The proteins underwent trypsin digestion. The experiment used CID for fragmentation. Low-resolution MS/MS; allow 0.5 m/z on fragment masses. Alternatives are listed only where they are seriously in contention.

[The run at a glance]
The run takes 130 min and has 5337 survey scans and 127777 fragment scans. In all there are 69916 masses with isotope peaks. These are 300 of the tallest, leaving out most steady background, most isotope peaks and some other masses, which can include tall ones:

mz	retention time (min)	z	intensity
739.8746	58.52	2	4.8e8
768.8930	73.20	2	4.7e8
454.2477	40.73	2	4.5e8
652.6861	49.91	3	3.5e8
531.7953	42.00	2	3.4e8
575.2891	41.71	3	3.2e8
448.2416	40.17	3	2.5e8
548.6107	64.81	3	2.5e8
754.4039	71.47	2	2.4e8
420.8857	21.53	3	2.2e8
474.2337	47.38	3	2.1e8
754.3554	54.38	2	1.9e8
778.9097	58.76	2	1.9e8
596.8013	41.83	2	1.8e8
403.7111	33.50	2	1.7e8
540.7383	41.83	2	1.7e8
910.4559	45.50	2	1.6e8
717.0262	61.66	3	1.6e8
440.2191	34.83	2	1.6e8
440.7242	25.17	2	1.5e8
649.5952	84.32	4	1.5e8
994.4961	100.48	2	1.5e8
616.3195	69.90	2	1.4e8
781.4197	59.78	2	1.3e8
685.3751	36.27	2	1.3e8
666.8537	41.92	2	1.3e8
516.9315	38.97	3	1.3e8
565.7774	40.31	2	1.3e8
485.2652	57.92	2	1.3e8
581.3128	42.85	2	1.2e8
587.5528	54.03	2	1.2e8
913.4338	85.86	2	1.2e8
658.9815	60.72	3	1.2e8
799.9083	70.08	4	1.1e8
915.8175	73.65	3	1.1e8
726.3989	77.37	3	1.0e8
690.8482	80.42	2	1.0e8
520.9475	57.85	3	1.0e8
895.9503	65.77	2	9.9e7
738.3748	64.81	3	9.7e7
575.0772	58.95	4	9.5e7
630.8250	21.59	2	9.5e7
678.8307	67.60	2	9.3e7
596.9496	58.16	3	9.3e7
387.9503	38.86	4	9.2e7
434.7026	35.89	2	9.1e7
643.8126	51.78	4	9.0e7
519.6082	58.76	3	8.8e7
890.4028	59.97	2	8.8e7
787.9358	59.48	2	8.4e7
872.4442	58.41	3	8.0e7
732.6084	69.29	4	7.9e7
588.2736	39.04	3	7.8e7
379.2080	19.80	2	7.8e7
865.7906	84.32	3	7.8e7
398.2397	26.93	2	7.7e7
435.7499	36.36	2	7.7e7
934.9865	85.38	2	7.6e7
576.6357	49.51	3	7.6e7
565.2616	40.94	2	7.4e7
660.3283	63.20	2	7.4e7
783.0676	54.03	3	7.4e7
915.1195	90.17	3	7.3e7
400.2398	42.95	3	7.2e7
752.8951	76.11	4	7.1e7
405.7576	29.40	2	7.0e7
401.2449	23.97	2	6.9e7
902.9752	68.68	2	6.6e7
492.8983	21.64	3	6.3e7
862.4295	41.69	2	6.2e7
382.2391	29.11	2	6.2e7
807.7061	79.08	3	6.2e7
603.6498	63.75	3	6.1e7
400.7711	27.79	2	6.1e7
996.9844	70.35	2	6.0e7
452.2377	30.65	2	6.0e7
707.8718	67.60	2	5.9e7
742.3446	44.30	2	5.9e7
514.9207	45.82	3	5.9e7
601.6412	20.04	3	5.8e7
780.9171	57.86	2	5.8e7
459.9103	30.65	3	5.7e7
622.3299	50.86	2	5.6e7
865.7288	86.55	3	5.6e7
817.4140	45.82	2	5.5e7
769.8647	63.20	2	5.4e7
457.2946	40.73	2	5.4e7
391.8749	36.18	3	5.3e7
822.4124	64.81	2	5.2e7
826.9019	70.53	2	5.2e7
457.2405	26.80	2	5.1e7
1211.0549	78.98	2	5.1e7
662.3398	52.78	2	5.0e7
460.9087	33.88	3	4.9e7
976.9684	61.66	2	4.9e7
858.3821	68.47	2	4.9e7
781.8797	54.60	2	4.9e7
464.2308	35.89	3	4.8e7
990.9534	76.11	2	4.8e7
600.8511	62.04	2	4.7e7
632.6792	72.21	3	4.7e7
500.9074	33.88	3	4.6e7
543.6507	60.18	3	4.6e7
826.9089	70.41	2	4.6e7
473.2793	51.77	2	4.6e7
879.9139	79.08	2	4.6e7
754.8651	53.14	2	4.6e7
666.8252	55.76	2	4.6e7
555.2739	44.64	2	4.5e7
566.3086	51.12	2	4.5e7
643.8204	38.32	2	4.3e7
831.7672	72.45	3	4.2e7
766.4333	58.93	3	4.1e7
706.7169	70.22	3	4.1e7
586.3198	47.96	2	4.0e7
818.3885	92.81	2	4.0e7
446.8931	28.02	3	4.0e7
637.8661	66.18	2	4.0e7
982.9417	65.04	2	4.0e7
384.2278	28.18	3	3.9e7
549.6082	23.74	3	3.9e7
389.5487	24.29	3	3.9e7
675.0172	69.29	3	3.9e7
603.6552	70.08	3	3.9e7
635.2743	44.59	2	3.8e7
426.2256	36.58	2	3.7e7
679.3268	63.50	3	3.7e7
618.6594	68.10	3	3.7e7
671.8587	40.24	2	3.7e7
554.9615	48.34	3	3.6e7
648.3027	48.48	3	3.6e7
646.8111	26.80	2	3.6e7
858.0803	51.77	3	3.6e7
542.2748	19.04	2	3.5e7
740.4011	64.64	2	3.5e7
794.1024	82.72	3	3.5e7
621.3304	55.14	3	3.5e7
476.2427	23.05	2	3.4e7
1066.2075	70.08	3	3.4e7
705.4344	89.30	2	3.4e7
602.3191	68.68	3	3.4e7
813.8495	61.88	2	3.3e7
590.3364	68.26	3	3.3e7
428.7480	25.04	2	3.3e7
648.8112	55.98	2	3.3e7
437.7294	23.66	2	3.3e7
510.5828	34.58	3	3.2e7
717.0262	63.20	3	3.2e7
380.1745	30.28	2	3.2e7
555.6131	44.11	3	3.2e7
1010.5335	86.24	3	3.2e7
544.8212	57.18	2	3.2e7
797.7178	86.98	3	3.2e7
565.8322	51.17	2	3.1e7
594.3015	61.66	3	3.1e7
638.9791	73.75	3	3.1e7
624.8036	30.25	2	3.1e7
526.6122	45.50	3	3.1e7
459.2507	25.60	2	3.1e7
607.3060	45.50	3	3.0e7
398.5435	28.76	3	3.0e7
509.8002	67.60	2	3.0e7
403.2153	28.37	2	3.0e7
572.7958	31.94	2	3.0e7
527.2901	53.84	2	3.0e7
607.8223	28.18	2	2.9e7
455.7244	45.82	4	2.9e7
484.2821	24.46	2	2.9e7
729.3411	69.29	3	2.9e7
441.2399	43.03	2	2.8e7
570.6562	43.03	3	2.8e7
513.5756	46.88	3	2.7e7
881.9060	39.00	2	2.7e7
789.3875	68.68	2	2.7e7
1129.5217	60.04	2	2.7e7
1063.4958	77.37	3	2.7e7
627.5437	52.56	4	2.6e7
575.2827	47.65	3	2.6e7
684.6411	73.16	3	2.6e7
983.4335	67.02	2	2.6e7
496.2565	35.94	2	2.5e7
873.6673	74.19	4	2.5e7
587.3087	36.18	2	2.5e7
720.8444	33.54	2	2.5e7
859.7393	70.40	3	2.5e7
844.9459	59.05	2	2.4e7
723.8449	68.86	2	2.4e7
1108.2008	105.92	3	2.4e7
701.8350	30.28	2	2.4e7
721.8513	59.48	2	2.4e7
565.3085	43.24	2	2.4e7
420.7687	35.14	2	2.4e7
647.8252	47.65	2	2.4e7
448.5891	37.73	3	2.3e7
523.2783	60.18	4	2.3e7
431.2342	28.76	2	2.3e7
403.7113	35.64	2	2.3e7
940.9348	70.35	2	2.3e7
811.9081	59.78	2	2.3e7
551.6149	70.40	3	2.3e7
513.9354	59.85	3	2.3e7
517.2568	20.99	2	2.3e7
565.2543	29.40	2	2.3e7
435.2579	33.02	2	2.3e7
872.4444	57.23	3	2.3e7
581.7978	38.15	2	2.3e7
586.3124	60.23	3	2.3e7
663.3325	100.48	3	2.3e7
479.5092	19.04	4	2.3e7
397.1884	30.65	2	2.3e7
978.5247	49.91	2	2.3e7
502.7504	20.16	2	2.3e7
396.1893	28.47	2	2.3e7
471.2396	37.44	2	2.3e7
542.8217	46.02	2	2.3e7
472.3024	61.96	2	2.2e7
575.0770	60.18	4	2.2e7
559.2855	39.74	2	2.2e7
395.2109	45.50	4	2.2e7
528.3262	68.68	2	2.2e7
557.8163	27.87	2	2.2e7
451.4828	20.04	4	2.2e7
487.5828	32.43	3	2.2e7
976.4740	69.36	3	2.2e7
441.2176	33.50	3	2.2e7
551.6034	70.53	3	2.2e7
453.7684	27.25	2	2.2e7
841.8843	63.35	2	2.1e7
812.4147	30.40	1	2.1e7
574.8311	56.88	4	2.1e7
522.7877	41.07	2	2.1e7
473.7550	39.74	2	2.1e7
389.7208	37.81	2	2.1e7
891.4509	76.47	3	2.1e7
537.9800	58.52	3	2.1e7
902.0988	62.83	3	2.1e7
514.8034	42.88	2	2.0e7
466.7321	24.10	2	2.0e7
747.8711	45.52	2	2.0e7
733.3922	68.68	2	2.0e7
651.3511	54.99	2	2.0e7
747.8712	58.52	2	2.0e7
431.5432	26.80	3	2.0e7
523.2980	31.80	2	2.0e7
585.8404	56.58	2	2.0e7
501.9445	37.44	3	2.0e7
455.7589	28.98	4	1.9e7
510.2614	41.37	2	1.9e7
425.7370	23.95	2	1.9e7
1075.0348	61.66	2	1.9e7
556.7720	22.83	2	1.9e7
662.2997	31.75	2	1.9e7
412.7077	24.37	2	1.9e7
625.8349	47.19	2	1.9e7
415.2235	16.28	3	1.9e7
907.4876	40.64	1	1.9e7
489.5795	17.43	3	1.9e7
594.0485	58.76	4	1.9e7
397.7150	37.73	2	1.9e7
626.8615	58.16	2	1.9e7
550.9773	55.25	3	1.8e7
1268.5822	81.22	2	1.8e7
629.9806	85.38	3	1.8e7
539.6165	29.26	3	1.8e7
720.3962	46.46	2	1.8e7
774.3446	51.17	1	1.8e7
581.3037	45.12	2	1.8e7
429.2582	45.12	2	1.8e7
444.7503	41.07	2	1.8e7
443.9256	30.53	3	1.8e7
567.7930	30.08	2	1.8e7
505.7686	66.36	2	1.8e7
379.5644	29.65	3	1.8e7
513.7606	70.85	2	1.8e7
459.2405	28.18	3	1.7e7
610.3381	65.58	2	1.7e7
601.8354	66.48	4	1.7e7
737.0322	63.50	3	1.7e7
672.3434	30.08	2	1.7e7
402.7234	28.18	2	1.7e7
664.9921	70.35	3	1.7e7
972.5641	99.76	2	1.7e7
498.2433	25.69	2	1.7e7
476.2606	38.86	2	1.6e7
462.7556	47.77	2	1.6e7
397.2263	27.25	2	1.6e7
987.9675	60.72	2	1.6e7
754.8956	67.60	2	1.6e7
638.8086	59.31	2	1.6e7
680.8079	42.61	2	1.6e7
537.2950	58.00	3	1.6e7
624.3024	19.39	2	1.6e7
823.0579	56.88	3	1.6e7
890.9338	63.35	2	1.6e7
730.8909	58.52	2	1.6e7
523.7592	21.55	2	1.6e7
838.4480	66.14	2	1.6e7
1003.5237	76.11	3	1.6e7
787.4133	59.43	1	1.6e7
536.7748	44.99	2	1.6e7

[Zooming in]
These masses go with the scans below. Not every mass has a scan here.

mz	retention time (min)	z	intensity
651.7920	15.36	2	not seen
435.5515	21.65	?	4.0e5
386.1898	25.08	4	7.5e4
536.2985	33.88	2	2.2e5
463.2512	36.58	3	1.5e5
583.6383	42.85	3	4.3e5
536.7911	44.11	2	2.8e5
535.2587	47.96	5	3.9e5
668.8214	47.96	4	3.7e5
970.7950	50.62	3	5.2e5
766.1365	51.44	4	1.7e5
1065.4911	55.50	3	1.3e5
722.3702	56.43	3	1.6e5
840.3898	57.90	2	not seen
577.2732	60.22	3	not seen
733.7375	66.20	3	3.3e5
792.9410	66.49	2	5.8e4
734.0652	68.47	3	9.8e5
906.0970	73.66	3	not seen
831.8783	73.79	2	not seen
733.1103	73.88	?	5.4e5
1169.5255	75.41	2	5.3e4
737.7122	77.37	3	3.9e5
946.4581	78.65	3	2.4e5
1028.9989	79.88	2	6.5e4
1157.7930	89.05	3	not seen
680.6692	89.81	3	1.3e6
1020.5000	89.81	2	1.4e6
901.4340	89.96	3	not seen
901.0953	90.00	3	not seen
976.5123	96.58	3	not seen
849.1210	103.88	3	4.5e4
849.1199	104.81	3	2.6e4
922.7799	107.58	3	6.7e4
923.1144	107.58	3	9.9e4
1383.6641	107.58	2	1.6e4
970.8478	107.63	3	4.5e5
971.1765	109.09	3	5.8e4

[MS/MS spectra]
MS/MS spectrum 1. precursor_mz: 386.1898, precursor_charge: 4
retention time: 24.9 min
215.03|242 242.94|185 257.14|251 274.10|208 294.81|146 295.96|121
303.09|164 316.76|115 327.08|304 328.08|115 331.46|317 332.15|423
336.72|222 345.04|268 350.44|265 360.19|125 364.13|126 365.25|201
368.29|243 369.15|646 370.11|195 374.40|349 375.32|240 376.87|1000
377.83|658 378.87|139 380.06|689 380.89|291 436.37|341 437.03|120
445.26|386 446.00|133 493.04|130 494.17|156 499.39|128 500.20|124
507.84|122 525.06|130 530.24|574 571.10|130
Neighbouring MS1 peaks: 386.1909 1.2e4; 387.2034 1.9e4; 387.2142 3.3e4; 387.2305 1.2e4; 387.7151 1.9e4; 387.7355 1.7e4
Matched peaks:
- y7^2, 445.26
- b5^2, 327.08
- y2, 303.09
- b3, 364.13
Rank 1: IHLEC(cam)QVDEDRK
Est. probability: 0.98
Close rivals: none close

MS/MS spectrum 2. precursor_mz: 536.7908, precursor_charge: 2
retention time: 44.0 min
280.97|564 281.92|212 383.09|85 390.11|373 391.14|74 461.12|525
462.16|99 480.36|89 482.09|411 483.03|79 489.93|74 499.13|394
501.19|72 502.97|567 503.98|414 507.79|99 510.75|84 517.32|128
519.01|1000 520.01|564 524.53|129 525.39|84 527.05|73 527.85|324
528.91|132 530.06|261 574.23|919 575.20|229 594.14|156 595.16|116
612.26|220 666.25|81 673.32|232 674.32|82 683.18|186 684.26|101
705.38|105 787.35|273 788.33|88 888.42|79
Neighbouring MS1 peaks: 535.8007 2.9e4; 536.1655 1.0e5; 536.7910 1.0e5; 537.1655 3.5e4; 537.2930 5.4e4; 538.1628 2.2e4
Matched peaks:
- y5, 574.23
- y4, 461.12
- b5-NH3, 482.09
- b5, 499.13
- y3, 390.11
- parent-H2O^2, 527.85
- y7, 787.35
- y6, 673.32
- y5 iso1, 575.20
- b6, 612.26
- b7, 683.18
- b6-H2O, 594.14
- b7 iso1, 684.26
- y4 iso1, 462.16
- y7 iso1, 788.33
- b4-NH3, 383.09
- y6 iso1, 674.32
- b7-NH3, 666.25
- b5-NH3 iso1, 483.03
- y3 iso1, 391.14
Rank 1: N(deam)GINVIASQR
Est. probability: 0.95
Close rivals: none close

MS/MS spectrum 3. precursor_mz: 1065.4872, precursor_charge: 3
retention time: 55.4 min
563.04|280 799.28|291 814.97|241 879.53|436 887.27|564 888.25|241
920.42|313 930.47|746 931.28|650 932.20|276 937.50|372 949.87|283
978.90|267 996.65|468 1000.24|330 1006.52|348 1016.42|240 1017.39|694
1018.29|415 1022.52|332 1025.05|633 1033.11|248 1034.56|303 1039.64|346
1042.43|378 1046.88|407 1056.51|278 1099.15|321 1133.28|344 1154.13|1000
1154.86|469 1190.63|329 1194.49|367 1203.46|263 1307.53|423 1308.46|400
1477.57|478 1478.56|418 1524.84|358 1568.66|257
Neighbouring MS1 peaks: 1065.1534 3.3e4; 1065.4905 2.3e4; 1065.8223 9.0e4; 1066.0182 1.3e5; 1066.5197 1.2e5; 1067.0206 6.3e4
Matched peaks:
- y22^2, 1154.13
- y9, 930.47
- y10, 1017.39
- b19^2, 1025.05
- b18^2, 996.65
- y10 iso1, 1018.29
- b29^2, 1524.84
- b21^2, 1133.28
- b7-H2O, 799.28
- b10, 1056.51
- y12, 1203.46
- b19-NH3^2 or b19-H2O^2, 1016.42
Rank 1: KEEN(deam)EVSAPAPPPEEWSLGESPAGGEEQDK
Est. probability: 0.40
Close rivals: KEENEVSAPAPPPEEWSLGESPAGGEEQDK via the M+1 peak [0.10]
A deamidated peptide is hard to tell from a heavier isotope of the unmodified one.

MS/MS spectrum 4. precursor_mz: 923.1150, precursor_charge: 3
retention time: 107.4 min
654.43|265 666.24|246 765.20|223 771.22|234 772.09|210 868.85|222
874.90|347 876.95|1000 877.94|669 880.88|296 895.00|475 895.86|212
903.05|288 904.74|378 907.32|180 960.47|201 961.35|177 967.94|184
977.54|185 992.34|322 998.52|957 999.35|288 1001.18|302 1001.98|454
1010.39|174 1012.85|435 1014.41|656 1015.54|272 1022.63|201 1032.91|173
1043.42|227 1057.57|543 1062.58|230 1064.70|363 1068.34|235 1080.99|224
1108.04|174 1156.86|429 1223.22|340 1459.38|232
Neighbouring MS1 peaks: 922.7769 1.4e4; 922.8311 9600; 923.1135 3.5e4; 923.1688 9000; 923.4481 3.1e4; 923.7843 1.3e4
Matched peaks:
- y17^2, 876.95
- y19^2, 998.52
- b8, 1014.41
- b18-H2O^2 or y9-H2O, 992.34
- b18^2, 1001.18
- b8 iso1, 1015.54
- y12^2, 654.43
- y6, 666.24
- b9-NH3, 1068.34
- b6, 771.22
- b13, 1459.38
- y7, 765.20
- y9, 1010.39
Rank 1: WENPLMGWASTADPLSNMVLTFSAK via the M+1 peak
Est. probability: 0.45
Close rivals: none close

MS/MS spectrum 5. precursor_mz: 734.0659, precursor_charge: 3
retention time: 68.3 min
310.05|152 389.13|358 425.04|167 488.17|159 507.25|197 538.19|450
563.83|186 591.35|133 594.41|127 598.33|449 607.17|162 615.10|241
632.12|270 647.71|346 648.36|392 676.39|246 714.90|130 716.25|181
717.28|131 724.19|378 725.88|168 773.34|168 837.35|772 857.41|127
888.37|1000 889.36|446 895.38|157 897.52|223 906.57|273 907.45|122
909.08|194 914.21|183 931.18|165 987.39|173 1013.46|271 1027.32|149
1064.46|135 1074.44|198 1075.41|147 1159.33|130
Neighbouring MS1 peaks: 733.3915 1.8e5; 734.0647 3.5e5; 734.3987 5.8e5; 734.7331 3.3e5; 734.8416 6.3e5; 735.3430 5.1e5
Matched peaks:
- y8, 888.37
- y10^2, 538.19
- b12-H2O^2, 598.33
- y8 iso1, 889.36
- y3, 389.13
- b13-H2O^2, 647.71
- b18^2, 906.57
- b10 or b20^2, 1013.46
- b18-H2O^2, 897.52
- y10, 1074.44
- b10^2, 507.25
- b11^2, 563.83
- y6 or y13^2, 716.25
- y9, 987.39
- y7, 773.34
- b12^2, 607.17
- y4, 488.17
- y10 iso1, 1075.41
- b17^2, 857.41
- y11^2, 594.41
Rank 1: VAGMAKPNMIISVN(deam)GDLVTIR
Est. probability: 0.90
Close rivals: none close

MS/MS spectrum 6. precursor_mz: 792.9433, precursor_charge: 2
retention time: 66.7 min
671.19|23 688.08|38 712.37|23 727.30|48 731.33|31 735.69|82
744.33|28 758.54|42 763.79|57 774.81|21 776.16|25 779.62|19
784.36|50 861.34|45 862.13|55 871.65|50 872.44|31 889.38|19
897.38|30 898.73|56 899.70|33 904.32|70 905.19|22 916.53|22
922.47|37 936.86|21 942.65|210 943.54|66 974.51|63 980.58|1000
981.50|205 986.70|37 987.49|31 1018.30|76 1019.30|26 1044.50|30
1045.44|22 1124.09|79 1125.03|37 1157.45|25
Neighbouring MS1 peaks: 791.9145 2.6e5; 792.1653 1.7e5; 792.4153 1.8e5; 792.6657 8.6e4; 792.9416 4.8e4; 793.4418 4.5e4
Matched peaks:
- y7, 727.30
- y10, 1044.50
- y9, 897.38
- b6-NH3, 671.19
- y10 iso1, 1045.44
Rank 1: QEGIIFIGPPSSAIR
Est. probability: 0.55
Close rivals: none close

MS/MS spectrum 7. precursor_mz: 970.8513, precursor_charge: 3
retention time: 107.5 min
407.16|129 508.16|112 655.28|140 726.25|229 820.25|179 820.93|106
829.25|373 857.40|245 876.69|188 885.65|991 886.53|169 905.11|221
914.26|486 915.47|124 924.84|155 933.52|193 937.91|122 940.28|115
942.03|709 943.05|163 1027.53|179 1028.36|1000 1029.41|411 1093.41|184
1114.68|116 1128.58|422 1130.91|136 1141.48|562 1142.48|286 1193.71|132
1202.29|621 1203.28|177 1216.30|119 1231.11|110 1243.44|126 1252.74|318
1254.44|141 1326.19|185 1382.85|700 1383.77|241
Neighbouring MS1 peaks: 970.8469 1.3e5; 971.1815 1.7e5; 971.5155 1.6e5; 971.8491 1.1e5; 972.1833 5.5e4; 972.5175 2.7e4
Matched peaks:
- y10, 1028.36
- b15^2, 885.65
- b16^2, 942.03
- b25^2, 1382.85
- b22^2, 1202.29
- y11, 1141.48
- y8, 914.26
- b21^2, 1128.58
- y10 iso1, 1029.41
- b14^2, 829.25
- b23^2, 1252.74
- y11 iso1, 1142.48
- y7, 857.40
- y6, 726.25
- b24^2 or y24-H2O^2, 1326.19
- b20^2, 1093.41
- b19^2, 1027.53
- b14-NH3^2 or b14-H2O^2, 820.25
- y12, 1254.44
- y5, 655.28
- y3, 407.16
- b23-H2O^2, 1243.44
- b8, 940.28
- y4, 508.16
Rank 1: IQLINNMLDKVNEMIIGGGMAFTFLK
Est. probability: 0.90
Close rivals: none close

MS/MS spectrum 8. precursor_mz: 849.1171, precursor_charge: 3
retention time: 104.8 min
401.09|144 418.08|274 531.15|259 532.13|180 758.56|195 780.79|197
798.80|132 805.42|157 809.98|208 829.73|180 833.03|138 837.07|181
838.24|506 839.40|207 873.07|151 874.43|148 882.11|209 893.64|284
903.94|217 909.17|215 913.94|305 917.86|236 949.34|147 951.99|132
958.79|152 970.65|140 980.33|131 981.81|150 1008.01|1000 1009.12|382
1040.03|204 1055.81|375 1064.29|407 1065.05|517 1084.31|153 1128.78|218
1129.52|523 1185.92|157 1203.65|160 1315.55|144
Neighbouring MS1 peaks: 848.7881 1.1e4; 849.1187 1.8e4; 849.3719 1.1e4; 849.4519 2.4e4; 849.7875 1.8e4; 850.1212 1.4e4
Matched peaks:
- b17^2, 1008.01
- b19^2, 1129.52
- b18^2, 1065.05
- y15^2, 893.64
- y3, 418.08
- y4, 531.15
- b13^2, 780.79
- y6, 758.56
- b14^2, 837.07
- b20^2, 1185.92
- b16^2, 958.79
- y3-NH3, 401.09
- b11, 1315.55
Rank 1: ELFLKEEISLLEDLN(deam)QVIENR
Est. probability: 0.70
Close rivals: ELFLKEEISLLEDLNQ(deam)VIENR [0.05]
These differ only in where the modification sits.

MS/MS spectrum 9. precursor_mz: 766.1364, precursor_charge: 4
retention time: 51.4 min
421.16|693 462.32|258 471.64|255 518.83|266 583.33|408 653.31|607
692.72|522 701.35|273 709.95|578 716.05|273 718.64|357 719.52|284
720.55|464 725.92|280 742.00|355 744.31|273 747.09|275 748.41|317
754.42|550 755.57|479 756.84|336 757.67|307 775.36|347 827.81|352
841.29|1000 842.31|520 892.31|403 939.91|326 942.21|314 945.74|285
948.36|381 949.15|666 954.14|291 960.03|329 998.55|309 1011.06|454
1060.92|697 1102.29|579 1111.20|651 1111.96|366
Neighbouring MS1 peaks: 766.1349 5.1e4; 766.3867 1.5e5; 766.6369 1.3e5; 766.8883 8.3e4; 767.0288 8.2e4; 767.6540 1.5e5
Matched peaks:
- y8, 841.29
- y4, 421.16
- b21^2, 1111.20
- y8 iso1, 842.31
- b15^2, 775.36
- y7, 744.31
- b9^2, 518.83
Rank 1: LLSVRLC(cam)PPVSGQAAMDIVVNPPEPGEES
Est. probability: 0.90
Close rivals: none close

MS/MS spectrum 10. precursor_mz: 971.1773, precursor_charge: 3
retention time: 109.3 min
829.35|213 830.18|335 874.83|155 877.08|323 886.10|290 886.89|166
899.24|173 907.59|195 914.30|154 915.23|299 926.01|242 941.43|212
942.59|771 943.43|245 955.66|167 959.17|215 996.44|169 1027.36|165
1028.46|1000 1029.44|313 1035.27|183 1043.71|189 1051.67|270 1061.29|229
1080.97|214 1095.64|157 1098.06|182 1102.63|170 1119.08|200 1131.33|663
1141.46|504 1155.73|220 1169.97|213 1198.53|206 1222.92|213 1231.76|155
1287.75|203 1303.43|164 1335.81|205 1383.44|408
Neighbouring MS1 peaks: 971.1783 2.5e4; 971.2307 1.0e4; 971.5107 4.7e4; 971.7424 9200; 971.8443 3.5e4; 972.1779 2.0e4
Matched peaks:
- y10, 1028.46
- b16^2, 942.59
- y11, 1141.46
- b25^2, 1383.44
- b15-H2O^2, 877.08
- y10 iso1, 1029.44
- b15^2, 886.10
- b14^2, 829.35
- y22^2, 1222.92
- b8, 941.43
- y24^2, 1335.81
- y8, 914.30
Rank 1: IQLIN(deam)NMLDKVNEMIIGGGMAFTFLK
Est. probability: 0.30
Close rivals: IQLINN(deam)MLDKVNEMIIGGGMAFTFLK [0.30]; IQLINNMLDKVN(deam)EMIIGGGMAFTFLK [0.20]
These differ only in where the modification sits.

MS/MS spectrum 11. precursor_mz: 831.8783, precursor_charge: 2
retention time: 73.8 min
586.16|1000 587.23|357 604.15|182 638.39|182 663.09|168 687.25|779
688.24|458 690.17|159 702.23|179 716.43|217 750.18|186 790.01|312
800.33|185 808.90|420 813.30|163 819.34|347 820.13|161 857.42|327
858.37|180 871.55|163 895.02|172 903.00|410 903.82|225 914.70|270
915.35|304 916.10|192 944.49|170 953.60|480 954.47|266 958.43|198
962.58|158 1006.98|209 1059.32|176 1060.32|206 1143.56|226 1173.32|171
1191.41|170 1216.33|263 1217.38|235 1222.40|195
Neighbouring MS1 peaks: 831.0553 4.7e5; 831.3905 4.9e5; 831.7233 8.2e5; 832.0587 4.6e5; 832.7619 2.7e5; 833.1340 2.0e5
Matched peaks:
- y4-H2O, 586.16
- y4-H2O iso1, 587.23
- b10, 1222.40
- y4, 604.15
- b6, 702.23
- b9, 1059.32
- y9, 1191.41
- y7-NH3, 944.49
- b7-NH3, 813.30
Rank 1: (pyro)-QSC(cam)ITEQTQYFFK
Est. probability: 0.90
Close rivals: none close

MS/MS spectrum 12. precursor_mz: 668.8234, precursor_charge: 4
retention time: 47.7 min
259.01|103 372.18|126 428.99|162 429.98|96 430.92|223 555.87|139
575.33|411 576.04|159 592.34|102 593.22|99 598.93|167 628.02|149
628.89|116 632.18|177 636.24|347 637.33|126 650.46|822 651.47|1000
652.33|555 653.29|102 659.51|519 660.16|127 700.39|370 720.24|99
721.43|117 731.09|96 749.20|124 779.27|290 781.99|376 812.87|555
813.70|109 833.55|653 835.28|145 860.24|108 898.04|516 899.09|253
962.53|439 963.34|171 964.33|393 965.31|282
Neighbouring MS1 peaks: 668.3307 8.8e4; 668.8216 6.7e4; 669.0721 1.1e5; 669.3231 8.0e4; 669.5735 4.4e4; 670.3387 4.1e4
Matched peaks:
- b7, 650.46
- y14^2, 833.55
- y22^3, 812.87
- y15^2, 898.04
- y16^2, 962.53
- y13^2, 781.99
- y12^2, 700.39
- y21^3, 779.27
- y7^2, 428.99
- b11^2, 555.87
- y3-NH3, 372.18
- b8, 749.20
- b14-H2O^2 or a8, 721.43
Rank 1: VHTPSGAVEECYVSELDSDKHTIR
Est. probability: 0.90
Close rivals: none close

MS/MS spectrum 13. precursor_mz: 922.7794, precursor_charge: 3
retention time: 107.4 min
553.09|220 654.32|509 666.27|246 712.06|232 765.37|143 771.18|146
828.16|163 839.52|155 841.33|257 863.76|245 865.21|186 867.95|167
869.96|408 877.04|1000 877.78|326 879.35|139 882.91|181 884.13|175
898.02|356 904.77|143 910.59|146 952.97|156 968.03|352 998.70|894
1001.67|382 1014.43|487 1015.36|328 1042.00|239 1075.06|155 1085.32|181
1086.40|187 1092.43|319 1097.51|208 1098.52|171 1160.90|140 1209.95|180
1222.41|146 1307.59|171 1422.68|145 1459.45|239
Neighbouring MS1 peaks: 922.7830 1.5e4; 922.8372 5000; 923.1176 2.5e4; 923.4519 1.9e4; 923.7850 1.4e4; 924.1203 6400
Matched peaks:
- y17^2, 877.04
- y19^2, 998.70
- y12^2, 654.32
- b8, 1014.43
- b16-H2O^2, 869.96
- b18^2, 1001.67
- b8 iso1, 1015.36
- y16^2, 841.33
- y6, 666.27
- b13, 1459.45
- b19-H2O^2, 1042.00
- y13^2, 712.06
- y5, 553.09
- y10, 1097.51
- b9, 1085.32
- y10 iso1, 1098.52
- y12, 1307.59
- y17-H2O^2, 867.95
- b7, 828.16
- b6, 771.18
- b22-H2O^2, 1222.41
- y13, 1422.68
- y7, 765.37
- y8-NH3 or b16^2, 879.35
Rank 1: WENPLMGWASTADPLSNMVLTFSAK
Est. probability: 0.90
Close rivals: none close

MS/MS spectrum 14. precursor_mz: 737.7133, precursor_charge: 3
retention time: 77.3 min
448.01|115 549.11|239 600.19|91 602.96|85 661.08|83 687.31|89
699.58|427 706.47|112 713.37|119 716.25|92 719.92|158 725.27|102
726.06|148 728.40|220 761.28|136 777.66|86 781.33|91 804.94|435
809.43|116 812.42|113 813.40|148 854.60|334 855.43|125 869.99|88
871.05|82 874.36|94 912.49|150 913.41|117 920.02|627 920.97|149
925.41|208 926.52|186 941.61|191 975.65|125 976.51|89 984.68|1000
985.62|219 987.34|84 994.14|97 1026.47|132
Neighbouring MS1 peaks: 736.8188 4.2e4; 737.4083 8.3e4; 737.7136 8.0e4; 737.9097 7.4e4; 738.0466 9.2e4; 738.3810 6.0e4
Matched peaks:
- y16^2, 984.68
- y15^2, 920.02
- y13^2, 804.94
- y17^3, 699.58
- y14^2, 854.60
- b16-H2O^2 or b8-NH3, 941.61
- y7, 912.49
- b7-NH3, 812.42
- b6 or b12^2, 716.25
- y6, 781.33
Rank 1: DKEMVLLEIEVMNQLNHR
Est. probability: 0.90
Close rivals: none close

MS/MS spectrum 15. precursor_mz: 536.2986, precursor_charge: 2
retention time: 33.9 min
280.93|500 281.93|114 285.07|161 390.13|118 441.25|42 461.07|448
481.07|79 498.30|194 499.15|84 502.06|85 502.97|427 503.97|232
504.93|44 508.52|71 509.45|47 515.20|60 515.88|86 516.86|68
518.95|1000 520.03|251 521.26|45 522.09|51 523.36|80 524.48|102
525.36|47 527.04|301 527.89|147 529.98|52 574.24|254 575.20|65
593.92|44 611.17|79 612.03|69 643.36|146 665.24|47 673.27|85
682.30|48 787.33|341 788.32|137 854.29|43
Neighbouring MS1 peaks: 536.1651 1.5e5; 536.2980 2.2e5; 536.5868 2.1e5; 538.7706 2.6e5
Against scan 2, the neutral mass is about 0.98 Da lighter. The peaks in common include that scan's y3, y4, y5, y6 and y7.
Matched peaks:
- y4, 461.07
- y7, 787.33
- parent-H2O^2, 527.04
- y5, 574.24
- b5, 498.30
- b3, 285.07
- y7 iso1, 788.32
- y3, 390.13
- y6, 673.27
- b5 iso1, 499.15
- b6, 611.17
- b5-NH3, 481.07
- y5 iso1, 575.20
- b7, 682.30
- b7-NH3, 665.24
Rank 1: NGINVIASQR
Est. probability: 0.99
Close rivals: none close

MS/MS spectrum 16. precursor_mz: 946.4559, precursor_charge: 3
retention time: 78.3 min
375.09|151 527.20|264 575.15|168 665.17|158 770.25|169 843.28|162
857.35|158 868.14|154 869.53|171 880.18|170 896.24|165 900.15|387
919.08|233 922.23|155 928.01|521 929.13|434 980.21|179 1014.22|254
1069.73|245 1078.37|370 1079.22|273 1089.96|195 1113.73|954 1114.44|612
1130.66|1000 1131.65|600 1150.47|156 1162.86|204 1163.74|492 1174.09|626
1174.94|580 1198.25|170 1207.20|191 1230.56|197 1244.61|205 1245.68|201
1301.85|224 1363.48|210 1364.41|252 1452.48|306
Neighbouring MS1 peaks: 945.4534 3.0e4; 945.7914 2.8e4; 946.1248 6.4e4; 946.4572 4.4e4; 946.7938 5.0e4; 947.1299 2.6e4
Matched peaks:
- y19^2, 1113.73
- y15^2, 900.15
- y18^2, 1078.37
- y17^2, 1014.22
- y22^2, 1301.85
- y21^2, 1244.61
- y20^2, 1162.86
- b21^2, 1207.20
- b21-H2O^2, 1198.25
- y5 or b6-NH3, 665.17
- b20^2, 1150.47
- y22^3, 868.14
Rank 1: AYNYVAQEVDGYHAFQTLTQIYNK via the M+1 peak
Est. probability: 0.85
Close rivals: none close

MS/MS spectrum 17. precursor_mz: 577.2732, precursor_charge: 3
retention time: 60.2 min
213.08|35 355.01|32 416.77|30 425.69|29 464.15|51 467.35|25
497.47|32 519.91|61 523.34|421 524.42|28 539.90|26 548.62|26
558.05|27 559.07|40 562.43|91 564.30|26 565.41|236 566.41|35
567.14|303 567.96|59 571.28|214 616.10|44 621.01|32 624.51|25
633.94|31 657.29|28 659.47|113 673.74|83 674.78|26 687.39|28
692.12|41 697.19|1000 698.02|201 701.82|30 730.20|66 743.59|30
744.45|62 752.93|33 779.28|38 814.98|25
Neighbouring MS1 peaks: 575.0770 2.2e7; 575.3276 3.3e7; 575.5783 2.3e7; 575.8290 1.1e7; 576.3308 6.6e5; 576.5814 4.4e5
Matched peaks:
- b11-H2O^2, 567.14
- parent-H2O^3, 571.28
- y3, 464.15
- b6, 616.10
- y5, 692.12
- b7, 779.28
- b4-NH3, 355.01
- y7^2, 425.69
Rank 1: KGADIMYTGTLDCWR
Est. probability: 0.40
Close rivals: none close

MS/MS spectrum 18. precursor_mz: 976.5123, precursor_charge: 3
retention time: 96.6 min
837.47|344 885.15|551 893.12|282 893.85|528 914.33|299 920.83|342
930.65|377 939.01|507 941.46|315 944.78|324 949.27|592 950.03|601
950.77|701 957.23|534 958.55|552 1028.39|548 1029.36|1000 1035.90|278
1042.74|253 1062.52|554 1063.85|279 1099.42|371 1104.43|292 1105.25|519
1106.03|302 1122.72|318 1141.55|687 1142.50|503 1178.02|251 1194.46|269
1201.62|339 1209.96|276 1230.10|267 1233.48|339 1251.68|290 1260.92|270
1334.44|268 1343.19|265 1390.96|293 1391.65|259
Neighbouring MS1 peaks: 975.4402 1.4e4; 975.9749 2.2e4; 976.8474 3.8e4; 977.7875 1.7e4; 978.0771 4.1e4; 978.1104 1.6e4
Matched peaks:
- y11, 1141.55
- b16^2, 950.03
- y10, 1028.39
- b15^2, 893.85
- y11 iso1, 1142.50
- y8, 914.33
- b25^2, 1390.96
- b23-H2O^2, 1251.68
- b19^2, 1035.90
- b22^2, 1209.96
- b23^2, 1260.92
- b24^2 or y24-H2O^2, 1334.44
- y22^2, 1230.10
- y24^2, 1343.19
Rank 1: IQLINNMLDKVNEM(ox)IIGGGMAFTFLK via the M+1 peak
Est. probability: 0.70
Close rivals: IQ(deam)LINNM(ox)LDKVNEMIIGGGMAFTFLK [0.10]; IQ(deam)LINNMLDKVNEM(ox)IIGGGMAFTFLK [0.05]

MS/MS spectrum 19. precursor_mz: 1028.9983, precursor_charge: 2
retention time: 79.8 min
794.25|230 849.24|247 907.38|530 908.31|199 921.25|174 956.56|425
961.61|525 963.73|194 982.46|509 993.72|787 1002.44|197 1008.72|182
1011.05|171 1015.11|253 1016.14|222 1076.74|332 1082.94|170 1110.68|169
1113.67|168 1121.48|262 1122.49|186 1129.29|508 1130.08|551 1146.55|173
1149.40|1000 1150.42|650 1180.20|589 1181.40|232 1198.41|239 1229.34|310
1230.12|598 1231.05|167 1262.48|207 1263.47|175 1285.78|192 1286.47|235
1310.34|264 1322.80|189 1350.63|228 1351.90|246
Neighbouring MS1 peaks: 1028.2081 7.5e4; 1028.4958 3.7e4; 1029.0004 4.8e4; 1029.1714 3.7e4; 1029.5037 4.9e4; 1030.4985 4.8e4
Matched peaks:
- y10, 1149.40
- y10 iso1, 1150.42
- b7, 907.38
- b6, 794.25
- y11, 1262.48
- b7 iso1, 908.31
- y11 iso1, 1263.47
- y8, 921.25
Rank 1: IEFEQFLPMM(ox)QAISNNK via the M+1 peak
Est. probability: 0.25
Close rivals: none close

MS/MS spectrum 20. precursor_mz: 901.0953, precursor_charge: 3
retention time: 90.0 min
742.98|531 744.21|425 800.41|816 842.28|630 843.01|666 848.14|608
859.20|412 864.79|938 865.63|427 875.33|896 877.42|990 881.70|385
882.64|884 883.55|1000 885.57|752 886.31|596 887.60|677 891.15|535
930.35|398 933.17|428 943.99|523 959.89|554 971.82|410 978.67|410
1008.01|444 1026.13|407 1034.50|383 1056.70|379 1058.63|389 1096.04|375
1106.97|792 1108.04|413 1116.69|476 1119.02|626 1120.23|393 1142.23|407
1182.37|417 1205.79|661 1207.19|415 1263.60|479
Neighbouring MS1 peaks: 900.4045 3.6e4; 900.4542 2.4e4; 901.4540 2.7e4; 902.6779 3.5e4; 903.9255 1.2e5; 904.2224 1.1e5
Matched peaks: no assignments
Rank 1: no peptide assigned

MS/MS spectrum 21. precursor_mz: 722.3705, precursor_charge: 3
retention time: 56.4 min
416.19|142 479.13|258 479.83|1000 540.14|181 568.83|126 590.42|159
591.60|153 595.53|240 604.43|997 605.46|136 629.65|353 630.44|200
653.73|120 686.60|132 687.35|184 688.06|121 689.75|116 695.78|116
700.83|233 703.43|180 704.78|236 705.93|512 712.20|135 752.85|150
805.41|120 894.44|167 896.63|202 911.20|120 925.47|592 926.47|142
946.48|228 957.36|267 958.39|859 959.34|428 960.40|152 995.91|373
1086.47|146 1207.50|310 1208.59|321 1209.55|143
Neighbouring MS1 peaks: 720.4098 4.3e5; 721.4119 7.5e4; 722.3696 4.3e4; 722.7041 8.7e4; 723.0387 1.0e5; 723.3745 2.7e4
Matched peaks:
- y10^2, 479.83
- b13^2, 604.43
- y10, 958.39
- y10 iso1, 959.34
- b22^2, 995.91
- b13, 1207.50
- b13-H2O^2, 595.53
- b21^2, 946.48
- b11^2, 540.14
- y22^3, 703.43
- b17^2, 752.85
- y12, 1086.47
- y4, 416.19
- b12^2, 568.83
- b20^2, 911.20
Rank 1: GGLHTVAVMNVGAPAAGMN(deam)AAVR
Est. probability: 0.75
Close rivals: none close

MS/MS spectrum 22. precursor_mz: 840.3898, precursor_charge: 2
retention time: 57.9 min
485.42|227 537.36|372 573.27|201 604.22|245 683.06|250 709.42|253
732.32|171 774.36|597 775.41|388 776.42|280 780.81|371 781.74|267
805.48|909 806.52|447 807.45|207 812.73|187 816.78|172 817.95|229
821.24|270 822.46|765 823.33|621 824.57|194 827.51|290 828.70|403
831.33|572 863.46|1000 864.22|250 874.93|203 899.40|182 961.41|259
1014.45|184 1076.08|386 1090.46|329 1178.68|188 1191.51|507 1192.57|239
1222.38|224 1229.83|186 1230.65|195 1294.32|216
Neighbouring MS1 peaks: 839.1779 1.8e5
Matched peaks:
- parent-H2O^2, 831.33
- y9, 1191.51
- y8, 1090.46
- y7, 961.41
- y4, 604.22
- y9 iso1, 1192.57
- b10-NH3, 1222.38
- b5-NH3, 573.27
- y5, 732.32
Rank 1: QSC(cam)ITEQTQYFFK
Est. probability: 0.99
Close rivals: none close

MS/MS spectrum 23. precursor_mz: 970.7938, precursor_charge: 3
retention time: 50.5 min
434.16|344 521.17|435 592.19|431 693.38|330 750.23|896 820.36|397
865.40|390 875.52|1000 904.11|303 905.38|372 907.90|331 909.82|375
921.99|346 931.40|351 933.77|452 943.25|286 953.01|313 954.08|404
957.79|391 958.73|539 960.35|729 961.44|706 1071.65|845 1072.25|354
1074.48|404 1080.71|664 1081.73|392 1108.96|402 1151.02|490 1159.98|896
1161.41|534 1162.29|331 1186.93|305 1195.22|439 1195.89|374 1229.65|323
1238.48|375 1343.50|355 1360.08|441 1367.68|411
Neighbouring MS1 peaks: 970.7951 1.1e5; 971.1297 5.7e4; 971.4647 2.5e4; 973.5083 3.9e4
Matched peaks:
- y8, 750.23
- b22^2, 1159.98
- y10, 960.35
- b20^2, 1080.71
- y12, 1161.41
- b23^2, 1195.22
- y5, 521.17
- y6, 592.19
- y11, 1074.48
- b21^2, 1108.96
- y19^2, 957.79
- y17^2, 865.40
- b24^2, 1238.48
- b12, 1343.50
- y4, 434.16
- y12 iso1, 1162.29
- y7, 693.38
- y10-NH3, 943.25
Rank 1: ILQTDLSHSGQYSC(cam)SASNPLGTASSTAR via the M+1 peak
Est. probability: 0.90
Close rivals: none close

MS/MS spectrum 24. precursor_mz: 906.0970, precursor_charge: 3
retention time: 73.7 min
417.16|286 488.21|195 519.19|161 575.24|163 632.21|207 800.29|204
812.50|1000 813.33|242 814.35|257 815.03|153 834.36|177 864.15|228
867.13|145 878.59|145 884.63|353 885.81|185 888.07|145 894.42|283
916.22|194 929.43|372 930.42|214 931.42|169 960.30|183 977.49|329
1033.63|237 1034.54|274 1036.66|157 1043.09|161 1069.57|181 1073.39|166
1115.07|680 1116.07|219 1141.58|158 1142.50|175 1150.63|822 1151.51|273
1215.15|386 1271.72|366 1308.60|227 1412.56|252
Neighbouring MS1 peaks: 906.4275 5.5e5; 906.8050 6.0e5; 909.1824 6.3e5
Matched peaks:
- b20^2, 1150.63
- b19^2, 1115.07
- b21^2, 1215.15
- y8, 929.43
- b22^2, 1271.72
- y3, 417.16
- b15^2, 894.42
- y8 iso1, 930.42
- b6-H2O, 632.21
- y7, 800.29
- y4, 488.21
- y18^2, 1069.57
- y10, 1142.50
- b20-H2O^2, 1141.58
Rank 1: YSSQLAQM(ox)QC(cam)M(ox)ITNVEAQLAEIR
Est. probability: 0.90
Close rivals: none close

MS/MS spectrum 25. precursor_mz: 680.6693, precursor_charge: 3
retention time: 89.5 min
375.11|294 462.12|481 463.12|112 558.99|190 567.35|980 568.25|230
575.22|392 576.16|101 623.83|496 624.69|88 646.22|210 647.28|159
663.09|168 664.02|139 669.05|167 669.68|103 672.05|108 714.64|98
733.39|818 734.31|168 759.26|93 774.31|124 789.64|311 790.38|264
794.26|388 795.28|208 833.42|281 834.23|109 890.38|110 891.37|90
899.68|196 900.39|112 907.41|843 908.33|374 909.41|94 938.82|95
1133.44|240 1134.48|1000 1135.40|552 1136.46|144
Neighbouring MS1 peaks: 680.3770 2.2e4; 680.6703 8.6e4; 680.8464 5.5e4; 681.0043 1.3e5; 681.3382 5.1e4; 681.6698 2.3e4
Matched peaks:
- y10^2, 567.35
- b7, 907.41
- b12^2, 733.39
- y11^2, 623.83
- y4, 462.12
- y5, 575.22
- b6, 794.26
- b7 iso1, 908.33
- b13^2, 789.64
- y3, 375.11
- b14^2, 833.42
- y10, 1133.44
- y6, 646.22
- b6 iso1, 795.28
- y15^2, 899.68
- y7, 774.31
- y4 iso1, 463.12
- y5 iso1, 576.16
Rank 1: IEFEQFLPMMQAISNNK
Est. probability: 0.99
Close rivals: none close

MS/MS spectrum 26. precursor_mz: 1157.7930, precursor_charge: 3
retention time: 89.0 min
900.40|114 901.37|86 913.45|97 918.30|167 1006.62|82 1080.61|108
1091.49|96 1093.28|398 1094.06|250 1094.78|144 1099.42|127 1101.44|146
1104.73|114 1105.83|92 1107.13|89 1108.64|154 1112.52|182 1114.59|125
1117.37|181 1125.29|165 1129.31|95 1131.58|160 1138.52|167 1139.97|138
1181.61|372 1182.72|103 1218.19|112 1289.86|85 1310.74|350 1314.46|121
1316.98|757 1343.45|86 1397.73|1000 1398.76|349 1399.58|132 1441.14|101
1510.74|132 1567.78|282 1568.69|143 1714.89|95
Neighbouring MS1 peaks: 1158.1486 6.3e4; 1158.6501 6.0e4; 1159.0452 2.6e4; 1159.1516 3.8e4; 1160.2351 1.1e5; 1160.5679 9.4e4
Matched peaks: no assignments
Rank 1: no reliable match

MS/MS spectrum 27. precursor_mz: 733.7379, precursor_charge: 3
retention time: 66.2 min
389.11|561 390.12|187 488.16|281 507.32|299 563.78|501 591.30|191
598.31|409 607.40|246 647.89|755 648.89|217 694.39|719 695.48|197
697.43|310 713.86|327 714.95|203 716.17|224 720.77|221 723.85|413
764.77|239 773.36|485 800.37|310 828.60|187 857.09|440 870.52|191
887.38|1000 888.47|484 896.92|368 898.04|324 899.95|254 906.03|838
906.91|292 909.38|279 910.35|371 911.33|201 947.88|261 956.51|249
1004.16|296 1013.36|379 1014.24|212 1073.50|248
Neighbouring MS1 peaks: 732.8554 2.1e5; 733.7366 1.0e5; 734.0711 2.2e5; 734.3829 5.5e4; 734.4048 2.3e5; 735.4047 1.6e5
Relative to scan 5, the neutral mass is about 0.98 Da lighter. Recurring here: scan 5's b10^2, b11^2, b12^2, y3, y4 and y7.
Matched peaks:
- y8, 887.38
- b18^2, 906.03
- b13-H2O^2, 647.89
- y3, 389.11
- b11^2, 563.78
- y7, 773.36
- y8 iso1, 888.47
- b12-H2O^2, 598.31
- b10, 1013.36
- b14^2, 713.86
- b16^2, 800.37
- b10^2, 507.32
- b20-H2O^2, 1004.16
- y4, 488.16
- b19-NH3^2 or b19-H2O^2, 947.88
- b19^2, 956.51
- y10, 1073.50
- b12^2, 607.40
- y6 or y13^2, 716.17
- b10 iso1, 1014.24
- y3 iso1, 390.12
Rank 1: VAGMAKPNMIISVNGDLVTIR
Est. probability: 0.99
Close rivals: none close

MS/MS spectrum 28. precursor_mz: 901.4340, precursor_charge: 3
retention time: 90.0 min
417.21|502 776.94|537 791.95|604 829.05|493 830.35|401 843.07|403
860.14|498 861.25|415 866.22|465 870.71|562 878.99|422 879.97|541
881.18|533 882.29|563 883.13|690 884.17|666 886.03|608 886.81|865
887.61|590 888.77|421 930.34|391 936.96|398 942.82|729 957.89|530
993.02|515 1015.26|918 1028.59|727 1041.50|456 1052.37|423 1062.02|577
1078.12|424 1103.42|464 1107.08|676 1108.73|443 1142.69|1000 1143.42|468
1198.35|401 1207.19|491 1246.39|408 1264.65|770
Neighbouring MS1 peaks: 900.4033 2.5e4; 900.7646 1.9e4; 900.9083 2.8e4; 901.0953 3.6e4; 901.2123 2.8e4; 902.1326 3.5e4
Matched peaks:
- y10 or b20^2, 1142.69
- b15^2, 886.81
- y9, 1028.59
- b19^2, 1107.08
- y3, 417.21
- b21^2, 1207.19
Rank 1: YSSQLAQM(ox)QC(cam)MITNVEAQLAEIR via the M+2 peak
Est. probability: 0.20
Close rivals: YSSQLAQMQC(cam)M(ox)ITNVEAQLAEIR via the M+2 peak [0.15]
These differ only in where the modification sits.

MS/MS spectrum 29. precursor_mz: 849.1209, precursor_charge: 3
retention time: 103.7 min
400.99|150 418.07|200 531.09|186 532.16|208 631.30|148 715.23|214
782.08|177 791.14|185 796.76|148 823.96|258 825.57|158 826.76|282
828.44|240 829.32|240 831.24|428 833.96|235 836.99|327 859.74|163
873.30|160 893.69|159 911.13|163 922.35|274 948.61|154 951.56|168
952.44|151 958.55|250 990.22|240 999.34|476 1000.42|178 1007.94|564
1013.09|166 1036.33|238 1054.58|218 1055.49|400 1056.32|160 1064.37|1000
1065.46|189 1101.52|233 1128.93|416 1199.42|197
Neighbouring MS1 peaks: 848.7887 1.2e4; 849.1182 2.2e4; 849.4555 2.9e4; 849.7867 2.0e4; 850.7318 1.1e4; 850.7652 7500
Matched peaks:
- b18^2, 1064.37
- b17^2, 1007.94
- b17-H2O^2 or b17-NH3^2, 999.34
- b19^2, 1128.93
- b18-H2O^2, 1055.49
- b14^2, 836.99
- b16^2, 958.55
- y9, 1101.52
- y3, 418.07
- y4, 531.09
- y17-H2O^2, 1013.09
- y7, 873.30
- y15^2, 893.69
- y3-NH3, 400.99
- b5, 631.30
Rank 1: ELFLKEEISLLEDLN(deam)QVIENR
Est. probability: 0.55
Close rivals: ELFLKEEISLLEDLNQ(deam)VIENR [0.25]
These differ only in where the modification sits.

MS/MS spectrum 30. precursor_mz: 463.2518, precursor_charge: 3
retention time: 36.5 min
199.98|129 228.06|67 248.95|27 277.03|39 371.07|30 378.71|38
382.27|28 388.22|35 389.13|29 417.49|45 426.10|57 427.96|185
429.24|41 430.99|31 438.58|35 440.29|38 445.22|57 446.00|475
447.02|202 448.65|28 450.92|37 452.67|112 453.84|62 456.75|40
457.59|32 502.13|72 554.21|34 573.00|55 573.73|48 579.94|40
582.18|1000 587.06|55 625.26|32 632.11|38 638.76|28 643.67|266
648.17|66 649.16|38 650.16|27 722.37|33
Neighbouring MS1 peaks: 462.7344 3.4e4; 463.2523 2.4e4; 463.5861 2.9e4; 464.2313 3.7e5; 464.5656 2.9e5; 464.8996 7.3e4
Matched peaks:
- y8^2, 452.67
- y4, 440.29
- y7^2, 378.71
- y5, 554.21
- y6, 625.26
Rank 1: KQEVFMANPVPK
Est. probability: 0.90
Close rivals: none close

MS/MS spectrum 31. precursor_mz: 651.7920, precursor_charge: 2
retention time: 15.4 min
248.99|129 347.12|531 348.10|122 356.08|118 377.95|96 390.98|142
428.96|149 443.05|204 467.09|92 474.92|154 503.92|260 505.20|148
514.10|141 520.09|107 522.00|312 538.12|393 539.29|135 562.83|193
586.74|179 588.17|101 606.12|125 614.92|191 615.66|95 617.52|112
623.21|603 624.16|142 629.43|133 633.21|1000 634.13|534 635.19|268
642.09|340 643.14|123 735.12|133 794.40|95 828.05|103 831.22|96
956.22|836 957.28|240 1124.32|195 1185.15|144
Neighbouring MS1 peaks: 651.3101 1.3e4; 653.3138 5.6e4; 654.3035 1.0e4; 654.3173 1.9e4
Matched peaks:
- b10, 956.22
- y12^2, 623.21
- y3, 347.12
- b7, 642.09
- b10 iso1, 957.28
- b5, 443.05
- b12, 1124.32
- b12^2, 562.83
- y4, 474.92
- b6, 514.10
- b7 iso1, 643.14
- b9, 828.05
Rank 1: GGQEAAKGEQPAC(cam)
Est. probability: 0.99
Close rivals: none close

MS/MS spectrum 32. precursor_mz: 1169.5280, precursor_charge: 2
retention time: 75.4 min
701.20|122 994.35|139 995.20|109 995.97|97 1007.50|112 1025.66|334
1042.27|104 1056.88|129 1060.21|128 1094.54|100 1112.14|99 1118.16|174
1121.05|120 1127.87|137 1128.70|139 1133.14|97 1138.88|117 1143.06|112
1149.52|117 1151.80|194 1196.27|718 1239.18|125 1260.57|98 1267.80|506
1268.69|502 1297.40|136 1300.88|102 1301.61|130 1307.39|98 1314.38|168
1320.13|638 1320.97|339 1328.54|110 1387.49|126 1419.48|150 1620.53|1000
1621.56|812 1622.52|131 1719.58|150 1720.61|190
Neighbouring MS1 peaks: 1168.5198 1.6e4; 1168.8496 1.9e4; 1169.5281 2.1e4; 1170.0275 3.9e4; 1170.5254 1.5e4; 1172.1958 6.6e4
Matched peaks:
- y14, 1620.53
- y14 iso1, 1621.56
- b12-NH3, 1314.38
- y15 or b15, 1719.58
- b6-NH3, 701.20
- y8, 1007.50
- b9, 1042.27
- y9, 1094.54
- y19^2, 1112.14
Rank 1: DNFLEVPNLSDSVC(cam)EDEEVK
Est. probability: 0.90
Close rivals: none close

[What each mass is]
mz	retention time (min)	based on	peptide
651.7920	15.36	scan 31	GGQEAAKGEQPAC(cam)
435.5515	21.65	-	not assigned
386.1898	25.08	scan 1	IHLEC(cam)QVDEDRK
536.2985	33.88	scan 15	NGINVIASQR
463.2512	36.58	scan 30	KQEVFMANPVPK
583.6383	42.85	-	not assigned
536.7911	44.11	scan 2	N(deam)GINVIASQR
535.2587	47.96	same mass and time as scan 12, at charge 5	VHTPSGAVEECYVSELDSDKHTIR
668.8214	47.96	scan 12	VHTPSGAVEECYVSELDSDKHTIR
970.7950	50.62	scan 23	ILQTDLSHSGQYSC(cam)SASNPLGTASSTAR via the M+1 peak
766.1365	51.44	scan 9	LLSVRLC(cam)PPVSGQAAMDIVVNPPEPGEES
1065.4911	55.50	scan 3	KEEN(deam)EVSAPAPPPEEWSLGESPAGGEEQDK (only a guess)
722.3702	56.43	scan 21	GGLHTVAVMNVGAPAAGMN(deam)AAVR (uncertain)
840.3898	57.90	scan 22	QSC(cam)ITEQTQYFFK
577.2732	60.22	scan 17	KGADIMYTGTLDCWR (only a guess)
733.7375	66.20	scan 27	VAGMAKPNMIISVNGDLVTIR
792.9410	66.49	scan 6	QEGIIFIGPPSSAIR (uncertain)
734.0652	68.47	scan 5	VAGMAKPNMIISVN(deam)GDLVTIR
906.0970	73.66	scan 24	YSSQLAQM(ox)QC(cam)M(ox)ITNVEAQLAEIR
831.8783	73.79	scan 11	(pyro)-QSC(cam)ITEQTQYFFK
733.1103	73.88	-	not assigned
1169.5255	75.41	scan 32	DNFLEVPNLSDSVC(cam)EDEEVK
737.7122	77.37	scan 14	DKEMVLLEIEVMNQLNHR
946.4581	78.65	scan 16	AYNYVAQEVDGYHAFQTLTQIYNK via the M+1 peak
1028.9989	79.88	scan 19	IEFEQFLPMM(ox)QAISNNK via the M+1 peak (only a guess)
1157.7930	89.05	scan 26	not assigned
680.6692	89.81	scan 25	IEFEQFLPMMQAISNNK
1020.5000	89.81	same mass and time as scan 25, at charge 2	IEFEQFLPMMQAISNNK
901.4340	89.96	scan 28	YSSQLAQM(ox)QC(cam)MITNVEAQLAEIR via the M+2 peak (only a guess)
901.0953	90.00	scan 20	not assigned
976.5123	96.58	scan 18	IQLINNMLDKVNEM(ox)IIGGGMAFTFLK via the M+1 peak (modification uncertain)
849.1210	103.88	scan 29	ELFLKEEISLLEDLN(deam)QVIENR (uncertain)
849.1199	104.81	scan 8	ELFLKEEISLLEDLN(deam)QVIENR (uncertain)
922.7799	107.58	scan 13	WENPLMGWASTADPLSNMVLTFSAK
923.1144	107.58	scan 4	WENPLMGWASTADPLSNMVLTFSAK via the M+1 peak (only a guess)
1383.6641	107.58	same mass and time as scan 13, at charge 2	WENPLMGWASTADPLSNMVLTFSAK
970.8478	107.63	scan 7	IQLINNMLDKVNEMIIGGGMAFTFLK
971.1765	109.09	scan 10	IQLIN(deam)NMLDKVNEMIIGGGMAFTFLK (only a guess)